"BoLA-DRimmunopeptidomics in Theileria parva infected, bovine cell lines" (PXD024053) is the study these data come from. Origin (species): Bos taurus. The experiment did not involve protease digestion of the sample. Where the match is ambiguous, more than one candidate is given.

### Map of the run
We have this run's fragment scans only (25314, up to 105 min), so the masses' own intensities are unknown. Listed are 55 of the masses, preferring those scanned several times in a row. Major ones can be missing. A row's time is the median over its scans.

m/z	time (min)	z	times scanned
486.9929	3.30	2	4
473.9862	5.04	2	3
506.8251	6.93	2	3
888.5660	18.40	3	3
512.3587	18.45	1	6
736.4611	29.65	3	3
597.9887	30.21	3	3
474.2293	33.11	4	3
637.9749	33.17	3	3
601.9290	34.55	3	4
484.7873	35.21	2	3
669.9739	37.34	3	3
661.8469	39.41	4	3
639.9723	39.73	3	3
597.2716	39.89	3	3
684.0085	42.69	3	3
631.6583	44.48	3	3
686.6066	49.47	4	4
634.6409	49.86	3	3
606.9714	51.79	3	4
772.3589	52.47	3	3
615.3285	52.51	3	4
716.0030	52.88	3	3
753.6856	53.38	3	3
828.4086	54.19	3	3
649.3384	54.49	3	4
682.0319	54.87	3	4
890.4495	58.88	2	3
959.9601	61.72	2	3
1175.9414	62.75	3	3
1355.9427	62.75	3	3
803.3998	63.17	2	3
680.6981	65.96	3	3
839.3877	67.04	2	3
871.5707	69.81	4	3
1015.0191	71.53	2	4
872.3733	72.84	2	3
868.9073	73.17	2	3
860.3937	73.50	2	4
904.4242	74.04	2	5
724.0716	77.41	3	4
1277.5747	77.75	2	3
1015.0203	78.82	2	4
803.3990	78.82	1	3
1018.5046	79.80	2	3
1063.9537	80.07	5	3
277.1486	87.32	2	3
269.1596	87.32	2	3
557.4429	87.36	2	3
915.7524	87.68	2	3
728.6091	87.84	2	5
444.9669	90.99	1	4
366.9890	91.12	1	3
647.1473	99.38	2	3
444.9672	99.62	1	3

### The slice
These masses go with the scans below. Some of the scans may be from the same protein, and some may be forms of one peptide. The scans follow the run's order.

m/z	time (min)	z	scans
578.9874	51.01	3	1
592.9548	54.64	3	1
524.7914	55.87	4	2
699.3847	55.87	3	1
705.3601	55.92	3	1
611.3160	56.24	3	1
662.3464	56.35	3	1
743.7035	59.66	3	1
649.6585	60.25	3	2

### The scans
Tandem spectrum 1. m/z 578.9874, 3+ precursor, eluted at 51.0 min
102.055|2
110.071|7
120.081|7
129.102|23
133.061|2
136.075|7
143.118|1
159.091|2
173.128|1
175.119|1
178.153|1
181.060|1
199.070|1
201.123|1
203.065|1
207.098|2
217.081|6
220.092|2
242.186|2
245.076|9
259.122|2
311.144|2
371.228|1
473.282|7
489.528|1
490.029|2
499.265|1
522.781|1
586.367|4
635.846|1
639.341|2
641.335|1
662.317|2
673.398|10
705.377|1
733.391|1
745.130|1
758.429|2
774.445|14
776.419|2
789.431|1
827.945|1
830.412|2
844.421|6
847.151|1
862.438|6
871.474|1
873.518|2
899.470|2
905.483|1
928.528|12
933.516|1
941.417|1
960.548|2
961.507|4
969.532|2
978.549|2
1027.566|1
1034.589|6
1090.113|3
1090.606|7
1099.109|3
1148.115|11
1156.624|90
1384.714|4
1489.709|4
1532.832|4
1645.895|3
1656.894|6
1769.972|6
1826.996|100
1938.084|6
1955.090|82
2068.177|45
Top candidate: GPRSYTISVTSLGRGLA (fairly high)
Ions assigned:
- 136.075: imm. Y
- 473.282: y5
- 522.781: b10-H2O 2+
- 586.367: y6
- 662.317: b6
- 673.398: y7
- 774.445: y8
- 844.421: b8-H2O
- 862.438: b8
- 873.518: y9
- 933.516: a9
- 960.548: y10
- 961.507: b9
- 1532.832: b15
- 1645.895: b16

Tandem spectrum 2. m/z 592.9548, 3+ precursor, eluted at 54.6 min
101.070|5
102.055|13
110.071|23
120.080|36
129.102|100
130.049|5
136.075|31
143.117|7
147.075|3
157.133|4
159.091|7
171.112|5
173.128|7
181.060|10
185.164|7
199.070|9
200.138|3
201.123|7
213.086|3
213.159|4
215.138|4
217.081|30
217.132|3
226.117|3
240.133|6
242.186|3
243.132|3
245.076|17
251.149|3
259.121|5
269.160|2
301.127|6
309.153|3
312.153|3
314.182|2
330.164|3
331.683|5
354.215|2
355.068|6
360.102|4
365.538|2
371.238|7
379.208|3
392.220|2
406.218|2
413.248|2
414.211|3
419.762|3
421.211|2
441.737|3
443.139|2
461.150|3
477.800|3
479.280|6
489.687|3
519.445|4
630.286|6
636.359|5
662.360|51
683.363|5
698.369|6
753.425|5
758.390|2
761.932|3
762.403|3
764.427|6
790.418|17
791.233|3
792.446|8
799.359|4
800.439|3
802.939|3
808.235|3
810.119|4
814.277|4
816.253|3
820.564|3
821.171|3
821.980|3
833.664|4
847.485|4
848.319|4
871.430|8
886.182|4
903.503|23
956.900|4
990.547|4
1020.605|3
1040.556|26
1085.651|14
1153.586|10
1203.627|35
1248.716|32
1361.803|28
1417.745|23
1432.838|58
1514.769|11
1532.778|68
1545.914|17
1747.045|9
Top candidate: DEDTIYHLQPSGRFV (high)
Ions assigned:
- 101.070: imm. Q
- 102.055: imm. E
- 110.071: imm. H
- 120.080: imm. F
- 136.075: imm. Y
- 215.138: internal-TI
- 217.081: a2
- 226.117: internal-QP
- 245.076: b2
- 251.149: internal-HL
- 301.127: internal-YH
- 312.153: internal-DTI-H2O
- 330.164: internal-DTI
- 331.683: y6 2+
- 360.102: b3
- 379.208: internal-HLQ
- 414.211: internal-IYH
- 443.139: b4-H2O
- 461.150: b4
- 662.360: y6
- 790.418: y7
- 903.503: y8
- 1040.556: y9
- 1203.627: y10
- 1417.745: y12
- 1514.769: y13-H2O
- 1532.778: y13

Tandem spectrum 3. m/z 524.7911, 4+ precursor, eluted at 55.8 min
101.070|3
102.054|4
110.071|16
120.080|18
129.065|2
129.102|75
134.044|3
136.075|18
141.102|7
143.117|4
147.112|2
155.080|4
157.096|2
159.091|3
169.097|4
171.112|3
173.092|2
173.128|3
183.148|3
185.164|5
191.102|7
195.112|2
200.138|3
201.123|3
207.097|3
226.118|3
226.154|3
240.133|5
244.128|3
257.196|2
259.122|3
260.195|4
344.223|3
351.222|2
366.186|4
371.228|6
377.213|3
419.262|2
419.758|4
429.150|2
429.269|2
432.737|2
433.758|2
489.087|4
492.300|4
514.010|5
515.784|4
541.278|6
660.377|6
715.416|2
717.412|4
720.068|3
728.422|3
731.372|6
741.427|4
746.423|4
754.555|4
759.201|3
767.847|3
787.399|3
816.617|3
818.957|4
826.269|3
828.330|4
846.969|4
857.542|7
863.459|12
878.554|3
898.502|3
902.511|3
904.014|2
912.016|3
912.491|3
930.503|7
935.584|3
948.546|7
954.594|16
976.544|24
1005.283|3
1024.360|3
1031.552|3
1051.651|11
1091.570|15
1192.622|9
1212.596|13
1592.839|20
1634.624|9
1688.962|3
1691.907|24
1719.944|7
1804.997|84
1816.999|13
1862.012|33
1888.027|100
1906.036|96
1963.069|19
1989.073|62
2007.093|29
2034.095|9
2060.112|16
Top candidate: APSKRWHIDTIMRVLTTA (high)
Ions assigned:
- 110.071: imm. H
- 141.102: a2
- 159.091: imm. W
- 169.097: b2
- 173.092: y2-H2O
- 191.102: y2
- 863.459: b7
- 912.016: y15-H2O 2+
- 912.491: y15-NH3 2+
- 948.546: a8
- 976.544: b8
- 1091.570: b9
- 1192.622: b10
- 1592.839: b13
- 1691.907: b14
- 1804.997: b15
- 1888.027: b16-H2O
- 1906.036: b16
- 1989.073: b17-H2O
- 2007.093: b17

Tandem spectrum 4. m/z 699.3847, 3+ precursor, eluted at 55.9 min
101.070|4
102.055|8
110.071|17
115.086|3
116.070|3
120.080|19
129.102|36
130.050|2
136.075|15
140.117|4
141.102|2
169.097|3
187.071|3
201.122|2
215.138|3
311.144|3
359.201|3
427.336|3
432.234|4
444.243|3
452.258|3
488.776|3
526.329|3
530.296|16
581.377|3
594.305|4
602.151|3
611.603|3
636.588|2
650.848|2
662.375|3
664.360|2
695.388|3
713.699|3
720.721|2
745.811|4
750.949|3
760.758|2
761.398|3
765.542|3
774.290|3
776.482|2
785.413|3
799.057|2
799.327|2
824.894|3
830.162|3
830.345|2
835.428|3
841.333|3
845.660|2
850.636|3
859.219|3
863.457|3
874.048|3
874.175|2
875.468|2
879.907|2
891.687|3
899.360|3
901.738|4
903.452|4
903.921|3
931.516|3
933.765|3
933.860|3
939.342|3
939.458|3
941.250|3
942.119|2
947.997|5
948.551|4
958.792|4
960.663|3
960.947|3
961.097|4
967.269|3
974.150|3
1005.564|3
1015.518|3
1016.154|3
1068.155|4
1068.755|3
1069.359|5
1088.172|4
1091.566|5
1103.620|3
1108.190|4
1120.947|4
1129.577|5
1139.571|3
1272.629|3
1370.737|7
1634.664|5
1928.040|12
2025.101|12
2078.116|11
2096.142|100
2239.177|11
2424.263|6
Same neutral mass as scan 3, in a different charge state and at about the same time. Recurring here: that scan's b2, b7 and b9.
Top candidate: APSKRWHIDTIMRVLTTA (fairly high)
Ions assigned:
- 110.071: imm. H
- 141.102: a2
- 169.097: b2
- 432.234: b7 2+
- 444.243: y8-NH3 2+
- 488.776: b8 2+
- 863.457: b7
- 1005.564: y9
- 1091.566: b9
- 1370.737: y12
- 1928.040: y16
- 2025.101: y17
- 2096.142: p

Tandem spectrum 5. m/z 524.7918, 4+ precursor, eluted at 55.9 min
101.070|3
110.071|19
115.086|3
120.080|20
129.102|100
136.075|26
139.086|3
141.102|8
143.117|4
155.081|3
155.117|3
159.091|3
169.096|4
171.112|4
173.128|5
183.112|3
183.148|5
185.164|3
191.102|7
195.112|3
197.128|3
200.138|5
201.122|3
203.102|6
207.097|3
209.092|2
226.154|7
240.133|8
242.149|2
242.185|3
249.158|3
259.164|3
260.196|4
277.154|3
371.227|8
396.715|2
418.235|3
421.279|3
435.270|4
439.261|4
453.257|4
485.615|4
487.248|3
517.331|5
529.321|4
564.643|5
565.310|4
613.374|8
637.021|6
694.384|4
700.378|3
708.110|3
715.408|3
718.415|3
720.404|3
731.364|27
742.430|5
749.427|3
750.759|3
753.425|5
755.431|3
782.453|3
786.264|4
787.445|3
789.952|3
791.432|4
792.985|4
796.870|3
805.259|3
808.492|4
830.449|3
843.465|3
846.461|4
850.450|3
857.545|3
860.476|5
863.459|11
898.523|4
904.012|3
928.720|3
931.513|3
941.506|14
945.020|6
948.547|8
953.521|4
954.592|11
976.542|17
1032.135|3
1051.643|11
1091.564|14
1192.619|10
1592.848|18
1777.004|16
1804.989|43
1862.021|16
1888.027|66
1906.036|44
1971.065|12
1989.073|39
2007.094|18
The same precursor as scan 3 and at about the same time. Recurring here: that scan's b8, b9, b10, b13, b15, b16, b17 and y2.
Top candidate: APSKRWHIDTIMRVLTTA (high)
Ions assigned:
- 110.071: imm. H
- 141.102: a2
- 159.091: imm. W
- 169.096: b2
- 191.102: y2
- 564.643: b14 3+
- 791.432: y7
- 846.461: b14 2+
- 863.459: b7
- 945.020: b16-NH3 2+
- 948.547: a8
- 953.521: b16 2+
- 976.542: b8
- 1091.564: b9
- 1192.619: b10
- 1592.848: b13
- 1777.004: a15
- 1804.989: b15
- 1888.027: b16-H2O
- 1906.036: b16
- 1989.073: b17-H2O
- 2007.094: b17

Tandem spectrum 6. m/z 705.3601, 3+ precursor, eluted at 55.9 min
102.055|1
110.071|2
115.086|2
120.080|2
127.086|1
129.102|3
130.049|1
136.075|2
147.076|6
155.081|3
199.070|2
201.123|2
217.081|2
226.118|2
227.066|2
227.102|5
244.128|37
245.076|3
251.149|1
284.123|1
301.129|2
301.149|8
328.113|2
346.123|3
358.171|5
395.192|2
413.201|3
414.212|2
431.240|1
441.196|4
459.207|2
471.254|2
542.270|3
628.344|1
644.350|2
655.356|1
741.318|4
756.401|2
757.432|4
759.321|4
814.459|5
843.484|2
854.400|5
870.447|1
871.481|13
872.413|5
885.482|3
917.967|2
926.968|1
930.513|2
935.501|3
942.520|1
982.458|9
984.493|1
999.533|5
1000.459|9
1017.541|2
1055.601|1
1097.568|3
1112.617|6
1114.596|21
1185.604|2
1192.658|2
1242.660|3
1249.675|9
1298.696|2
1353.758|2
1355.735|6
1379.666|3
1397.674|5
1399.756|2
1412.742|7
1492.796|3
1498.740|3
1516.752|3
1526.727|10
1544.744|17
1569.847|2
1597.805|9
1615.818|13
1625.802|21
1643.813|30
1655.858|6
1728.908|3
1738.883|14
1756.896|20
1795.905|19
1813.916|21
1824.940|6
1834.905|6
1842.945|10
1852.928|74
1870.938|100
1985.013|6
Top candidate: EDTIYHLQPSGRFVIGGPQ (high)
Ions assigned:
- 102.055: a1
- 110.071: imm. H
- 120.080: imm. F
- 127.086: internal-GP-CO
- 130.049: y1-NH3
- 136.075: imm. Y
- 147.076: y1
- 155.081: internal-GP
- 217.081: a2
- 226.118: y2-H2O
- 227.066: b2-H2O
- 227.102: y2-NH3
- 244.128: y2
- 245.076: b2
- 251.149: internal-HL
- 284.123: y3-NH3
- 301.129: internal-YH
- 301.149: y3
- 328.113: b3-H2O
- 346.123: b3
- 358.171: y4
- 414.212: internal-IYH
- 441.196: b4-H2O
- 459.207: b4
- 471.254: y5
- 542.270: internal-YHLQ
- 644.350: internal-PSGRFV
- 741.318: b6-H2O
- 759.321: b6
- 854.400: b7-H2O
- 872.413: b7
- 926.968: b17-H2O 2+
- 930.513: y9
- 935.501: y17 2+
- 982.458: b8-H2O
- 984.493: b18 2+
- 999.533: y10-H2O
- 1017.541: y10
- 1097.568: y11-NH3
- 1114.596: y11
- 1242.660: y12
- 1355.735: y13
- 1379.666: b12-H2O
- 1397.674: b12
- 1492.796: y14
- 1516.752: a13
- 1526.727: b13-H2O
- 1544.744: b13
- 1615.818: a14
- 1625.802: b14-H2O
- 1643.813: b14
- 1655.858: y15
- 1728.908: a15
- 1738.883: b15-H2O
- 1756.896: b15
- 1795.905: b16-H2O
- 1813.916: b16
- 1842.945: a17
- 1852.928: b17-H2O
- 1870.938: b17
- 1985.013: y18

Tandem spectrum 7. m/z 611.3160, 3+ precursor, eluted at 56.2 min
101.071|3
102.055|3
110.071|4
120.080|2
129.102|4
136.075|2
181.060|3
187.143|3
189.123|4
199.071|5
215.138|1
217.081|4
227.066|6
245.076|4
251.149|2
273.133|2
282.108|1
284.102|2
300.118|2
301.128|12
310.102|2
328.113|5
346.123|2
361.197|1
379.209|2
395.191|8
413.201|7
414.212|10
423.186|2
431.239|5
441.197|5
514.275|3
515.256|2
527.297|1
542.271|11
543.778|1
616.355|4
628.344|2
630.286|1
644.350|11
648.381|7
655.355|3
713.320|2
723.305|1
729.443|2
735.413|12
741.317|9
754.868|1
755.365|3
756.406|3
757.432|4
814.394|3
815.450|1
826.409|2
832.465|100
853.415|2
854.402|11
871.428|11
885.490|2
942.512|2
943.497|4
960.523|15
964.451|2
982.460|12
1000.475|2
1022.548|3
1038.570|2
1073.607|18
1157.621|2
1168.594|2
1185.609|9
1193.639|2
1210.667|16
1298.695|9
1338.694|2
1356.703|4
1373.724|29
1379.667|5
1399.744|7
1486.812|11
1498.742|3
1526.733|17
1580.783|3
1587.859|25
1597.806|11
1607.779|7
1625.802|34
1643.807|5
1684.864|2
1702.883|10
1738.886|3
Relative to scan 6, the neutral mass is about 282.13 Da lighter. Shared peaks include that scan's b2, b3 and b14. Moved by the same mass: scan 6's y5 to 189.123 (y2 here), y9 to 648.381 (y6 here), y10 to 735.413 (y7 here), y11 to 832.465 (y8 here), y12 to 960.523 (y9 here).
Top candidate: EDTIYHLQPSGRFVIG (high)
Ions assigned:
- 101.071: imm. Q
- 102.055: a1
- 110.071: imm. H
- 120.080: imm. F
- 136.075: imm. Y
- 187.143: internal-TI-CO
- 189.123: y2
- 215.138: internal-TI
- 217.081: a2
- 227.066: b2-H2O
- 245.076: b2
- 251.149: internal-HL
- 273.133: internal-YH-CO
- 301.128: internal-YH
- 328.113: b3-H2O
- 346.123: b3
- 361.197: internal-GRF
- 379.209: internal-HLQ
- 414.212: internal-IYH
- 441.197: b4-H2O
- 515.256: internal-TIYH
- 527.297: internal-IYHL
- 542.271: internal-YHLQ
- 644.350: internal-PSGRFV
- 648.381: y6
- 735.413: y7
- 741.317: b6-H2O
- 832.465: y8
- 854.402: b7-H2O
- 942.512: y9-H2O
- 943.497: y9-NH3
- 960.523: y9
- 982.460: b8-H2O
- 1000.475: b8
- 1073.607: y10
- 1193.639: y11-NH3
- 1210.667: y11
- 1356.703: y12-NH3
- 1373.724: y12
- 1379.667: b12-H2O
- 1486.812: y13
- 1526.733: b13-H2O
- 1587.859: y14
- 1625.802: b14-H2O
- 1643.807: b14
- 1684.864: y15-H2O
- 1702.883: y15
- 1738.886: b15-H2O

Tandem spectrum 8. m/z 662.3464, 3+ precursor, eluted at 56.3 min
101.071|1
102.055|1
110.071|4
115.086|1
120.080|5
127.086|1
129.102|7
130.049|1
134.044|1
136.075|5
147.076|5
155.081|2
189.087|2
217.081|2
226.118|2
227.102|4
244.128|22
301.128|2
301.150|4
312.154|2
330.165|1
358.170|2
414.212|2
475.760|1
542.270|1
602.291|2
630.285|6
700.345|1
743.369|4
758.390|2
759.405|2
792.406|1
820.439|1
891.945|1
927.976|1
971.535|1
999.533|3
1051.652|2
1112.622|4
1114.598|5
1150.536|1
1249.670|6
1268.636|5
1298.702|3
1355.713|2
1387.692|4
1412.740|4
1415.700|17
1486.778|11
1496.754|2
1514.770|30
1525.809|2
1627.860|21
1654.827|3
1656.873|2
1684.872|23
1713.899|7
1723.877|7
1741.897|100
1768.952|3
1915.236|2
Compared with scan 6, the neutral mass is about 129.04 Da lighter. Recurring here: that scan's y1, y2, y3, y4 and y11. Moved by the same mass: scan 6's b3 to 217.081 (b2 here), b4 to 330.165 (b3 here), b6 to 630.285 (b5 here), b7 to 743.369 (b6 here), b12 to 1268.636 (b11 here).
Top candidate: DTIYHLQPSGRFVIGGPQ (high)
Ions assigned:
- 101.071: imm. Q
- 110.071: imm. H
- 120.080: imm. F
- 127.086: internal-GP-CO
- 130.049: y1-NH3
- 136.075: imm. Y
- 147.076: y1
- 155.081: internal-GP
- 189.087: a2
- 217.081: b2
- 226.118: y2-H2O
- 227.102: y2-NH3
- 244.128: y2
- 301.128: internal-YH
- 301.150: y3
- 312.154: b3-H2O
- 330.165: b3
- 358.170: y4
- 414.212: internal-IYH
- 542.270: internal-YHLQ
- 602.291: a5
- 630.285: b5
- 743.369: b6
- 999.533: y10-H2O
- 1114.598: y11
- 1268.636: b11
- 1415.700: b12
- 1486.778: a13
- 1496.754: b13-H2O
- 1514.770: b13
- 1627.860: b14
- 1656.873: a15
- 1684.872: b15
- 1713.899: a16
- 1723.877: b16-H2O
- 1741.897: b16
- 1768.952: y16

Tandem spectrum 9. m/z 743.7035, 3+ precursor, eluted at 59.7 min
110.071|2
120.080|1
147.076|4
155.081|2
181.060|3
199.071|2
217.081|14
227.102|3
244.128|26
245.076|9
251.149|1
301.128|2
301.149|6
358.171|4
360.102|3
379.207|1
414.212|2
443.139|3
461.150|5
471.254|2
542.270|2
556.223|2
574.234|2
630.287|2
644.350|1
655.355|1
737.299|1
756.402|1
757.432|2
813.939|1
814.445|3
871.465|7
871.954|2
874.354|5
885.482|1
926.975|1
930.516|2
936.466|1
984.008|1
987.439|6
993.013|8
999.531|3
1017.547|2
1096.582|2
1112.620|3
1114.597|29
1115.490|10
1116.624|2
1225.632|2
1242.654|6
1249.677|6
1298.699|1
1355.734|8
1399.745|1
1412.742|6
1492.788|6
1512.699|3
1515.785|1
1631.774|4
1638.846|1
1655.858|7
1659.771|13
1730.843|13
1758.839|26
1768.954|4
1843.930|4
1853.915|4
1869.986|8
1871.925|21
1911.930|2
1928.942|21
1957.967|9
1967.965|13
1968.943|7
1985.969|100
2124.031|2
Against scan 6, the neutral mass is about 115.03 Da heavier. Shared peaks include scan 6's y5, y9, y10, y11, y12, y13, y14 and y15. Shifted by that mass: that scan's b2 to 360.102 (b3 here), b3 to 461.150 (b4 here), b4 to 574.234 (b5 here), b6 to 874.354 (b7 here), b7 to 987.439 (b8 here).
Top candidate: DEDTIYHLQPSGRFVIGGPQ (high)
Ions assigned:
- 110.071: imm. H
- 120.080: imm. F
- 147.076: y1
- 155.081: internal-GP
- 217.081: a2
- 227.102: y2-NH3
- 244.128: y2
- 245.076: b2
- 251.149: internal-HL
- 301.128: internal-YH
- 301.149: y3
- 358.171: y4
- 360.102: b3
- 379.207: internal-HLQ
- 414.212: internal-IYH
- 443.139: b4-H2O
- 461.150: b4
- 471.254: y5
- 542.270: internal-YHLQ
- 556.223: b5-H2O
- 574.234: b5
- 644.350: internal-PSGRFV
- 737.299: b6
- 874.354: b7
- 930.516: y9
- 936.466: b16 2+
- 984.008: y18-H2O 2+
- 987.439: b8
- 993.013: y18 2+
- 999.531: y10-H2O
- 1017.547: y10
- 1096.582: y11-H2O
- 1114.597: y11
- 1115.490: b9
- 1225.632: y12-NH3
- 1242.654: y12
- 1355.734: y13
- 1492.788: y14
- 1512.699: b13
- 1631.774: a14
- 1638.846: y15-NH3
- 1655.858: y15
- 1659.771: b14
- 1730.843: a15
- 1758.839: b15
- 1768.954: y16
- 1843.930: a16
- 1853.915: b16-H2O
- 1869.986: y17
- 1871.925: b16
- 1911.930: b17-NH3
- 1928.942: b17
- 1957.967: a18
- 1967.965: b18-H2O
- 1968.943: b18-NH3
- 1985.969: b18

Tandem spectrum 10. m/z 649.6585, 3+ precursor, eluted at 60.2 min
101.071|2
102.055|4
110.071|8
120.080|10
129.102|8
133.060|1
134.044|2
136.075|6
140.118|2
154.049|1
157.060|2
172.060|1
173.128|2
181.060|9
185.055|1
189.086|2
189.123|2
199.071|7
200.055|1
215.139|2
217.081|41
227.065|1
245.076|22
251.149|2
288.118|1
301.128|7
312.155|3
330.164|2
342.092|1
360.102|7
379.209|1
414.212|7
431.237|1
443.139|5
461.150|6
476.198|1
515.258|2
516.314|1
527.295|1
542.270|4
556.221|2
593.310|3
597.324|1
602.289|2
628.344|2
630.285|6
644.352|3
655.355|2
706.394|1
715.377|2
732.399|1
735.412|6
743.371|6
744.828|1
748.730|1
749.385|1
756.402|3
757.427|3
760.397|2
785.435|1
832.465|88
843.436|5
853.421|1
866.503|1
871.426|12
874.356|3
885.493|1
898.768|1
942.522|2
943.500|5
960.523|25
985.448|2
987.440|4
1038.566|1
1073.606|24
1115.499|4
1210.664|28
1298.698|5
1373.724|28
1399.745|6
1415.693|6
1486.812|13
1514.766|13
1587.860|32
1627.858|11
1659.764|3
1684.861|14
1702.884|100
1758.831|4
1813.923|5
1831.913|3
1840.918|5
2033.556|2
Compared with scan 7, this peptide measures about 115.03 Da heavier. Shared peaks include that scan's y8, y9, y10, y11, y12, y13, y14 and y15. Shifted by that mass: that scan's b2 to 360.102 (b3 here), b3 to 461.150 (b4 here), b8 to 1115.499 (b9 here), b14 to 1758.831 (b15 here).
Top candidate: DEDTIYHLQPSGRFVIG (high)
Ions assigned:
- 101.071: imm. Q
- 102.055: imm. E
- 110.071: imm. H
- 120.080: imm. F
- 136.075: imm. Y
- 189.123: y2
- 215.139: internal-TI
- 217.081: a2
- 227.065: b2-H2O
- 245.076: b2
- 251.149: internal-HL
- 301.128: internal-YH
- 312.155: internal-DTI-H2O
- 330.164: internal-DTI
- 342.092: b3-H2O
- 360.102: b3
- 379.209: internal-HLQ
- 414.212: internal-IYH
- 443.139: b4-H2O
- 461.150: b4
- 515.258: internal-TIYH
- 527.295: internal-IYHL
- 542.270: internal-YHLQ
- 556.221: b5-H2O
- 597.324: y11-NH3 2+
- 644.352: internal-PSGRFV
- 735.412: y7
- 785.435: y14-H2O 2+
- 832.465: y8
- 843.436: y15-NH3 2+
- 874.356: b7
- 943.500: y9-NH3
- 960.523: y9
- 987.440: b8
- 1073.606: y10
- 1115.499: b9
- 1210.664: y11
- 1373.724: y12
- 1486.812: y13
- 1587.860: y14
- 1659.764: b14
- 1684.861: y15-H2O
- 1702.884: y15
- 1758.831: b15
- 1813.923: y16-H2O
- 1831.913: y16

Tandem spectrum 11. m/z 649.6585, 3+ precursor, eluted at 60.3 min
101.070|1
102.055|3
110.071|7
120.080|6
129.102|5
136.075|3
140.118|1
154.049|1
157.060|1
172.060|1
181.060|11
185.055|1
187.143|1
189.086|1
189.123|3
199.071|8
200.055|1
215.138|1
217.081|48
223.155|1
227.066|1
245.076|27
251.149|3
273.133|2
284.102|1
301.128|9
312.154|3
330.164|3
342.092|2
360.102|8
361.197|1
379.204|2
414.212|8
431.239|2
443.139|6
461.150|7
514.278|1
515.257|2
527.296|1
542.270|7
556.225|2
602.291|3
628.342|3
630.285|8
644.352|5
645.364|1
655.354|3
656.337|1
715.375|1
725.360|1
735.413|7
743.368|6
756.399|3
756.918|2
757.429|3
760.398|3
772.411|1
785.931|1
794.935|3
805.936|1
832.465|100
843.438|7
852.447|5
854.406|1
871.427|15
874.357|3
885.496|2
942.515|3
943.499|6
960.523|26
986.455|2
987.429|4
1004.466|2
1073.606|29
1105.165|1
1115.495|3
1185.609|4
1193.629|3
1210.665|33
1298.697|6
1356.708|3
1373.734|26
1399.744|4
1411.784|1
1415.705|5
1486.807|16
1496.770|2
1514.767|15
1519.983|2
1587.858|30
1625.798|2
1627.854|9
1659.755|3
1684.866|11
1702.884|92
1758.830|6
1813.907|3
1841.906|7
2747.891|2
The same precursor as scan 10 and at about the same time. Shared peaks include scan 10's y8, y9, y10, y11, y12, y13, y14 and y15.
Top candidate: DEDTIYHLQPSGRFVIG (high)
Ions assigned:
- 101.070: imm. Q
- 102.055: imm. E
- 110.071: imm. H
- 120.080: imm. F
- 136.075: imm. Y
- 187.143: internal-TI-CO
- 189.123: y2
- 215.138: internal-TI
- 217.081: a2
- 223.155: internal-HL-CO
- 227.066: b2-H2O
- 245.076: b2
- 251.149: internal-HL
- 273.133: internal-YH-CO
- 301.128: internal-YH
- 312.154: internal-DTI-H2O
- 330.164: internal-DTI
- 342.092: b3-H2O
- 360.102: b3
- 361.197: internal-GRF
- 379.204: internal-HLQ
- 414.212: internal-IYH
- 443.139: b4-H2O
- 461.150: b4
- 515.257: internal-TIYH
- 527.296: internal-IYHL
- 542.270: internal-YHLQ
- 556.225: b5-H2O
- 644.352: internal-PSGRFV
- 735.413: y7
- 832.465: y8
- 843.438: y15-NH3 2+
- 874.357: b7
- 942.515: y9-H2O
- 943.499: y9-NH3
- 960.523: y9
- 987.429: b8
- 1073.606: y10
- 1115.495: b9
- 1193.629: y11-NH3
- 1210.665: y11
- 1356.708: y12-NH3
- 1373.734: y12
- 1486.807: y13
- 1587.858: y14
- 1684.866: y15-H2O
- 1702.884: y15
- 1758.830: b15
- 1813.907: y16-H2O

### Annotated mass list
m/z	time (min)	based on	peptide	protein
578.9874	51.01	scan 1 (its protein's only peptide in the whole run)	GPRSYTISVTSLGRGLA	GLA (rests on one peptide)
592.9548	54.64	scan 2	DEDTIYHLQPSGRFV	MAT1A
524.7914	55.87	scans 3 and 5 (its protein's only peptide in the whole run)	APSKRWHIDTIMRVLTTA	AP1G1 (rests on one peptide)
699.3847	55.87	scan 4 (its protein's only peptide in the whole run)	APSKRWHIDTIMRVLTTA	AP1G1 (rests on one peptide)
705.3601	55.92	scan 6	EDTIYHLQPSGRFVIGGPQ	MAT1A
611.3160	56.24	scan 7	EDTIYHLQPSGRFVIG	MAT1A
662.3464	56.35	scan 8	DTIYHLQPSGRFVIGGPQ	MAT1A
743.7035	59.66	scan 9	DEDTIYHLQPSGRFVIGGPQ	MAT1A
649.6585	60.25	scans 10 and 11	DEDTIYHLQPSGRFVIG	MAT1A

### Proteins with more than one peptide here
- Scans 2, 6, 7, 8, 9, 10 and 11: 6 peptides of S-adenosylmethionine synthase isoform type-1 (MAT1A, Q2KJC6). These scans cover residues 238-257 of its 396 residues.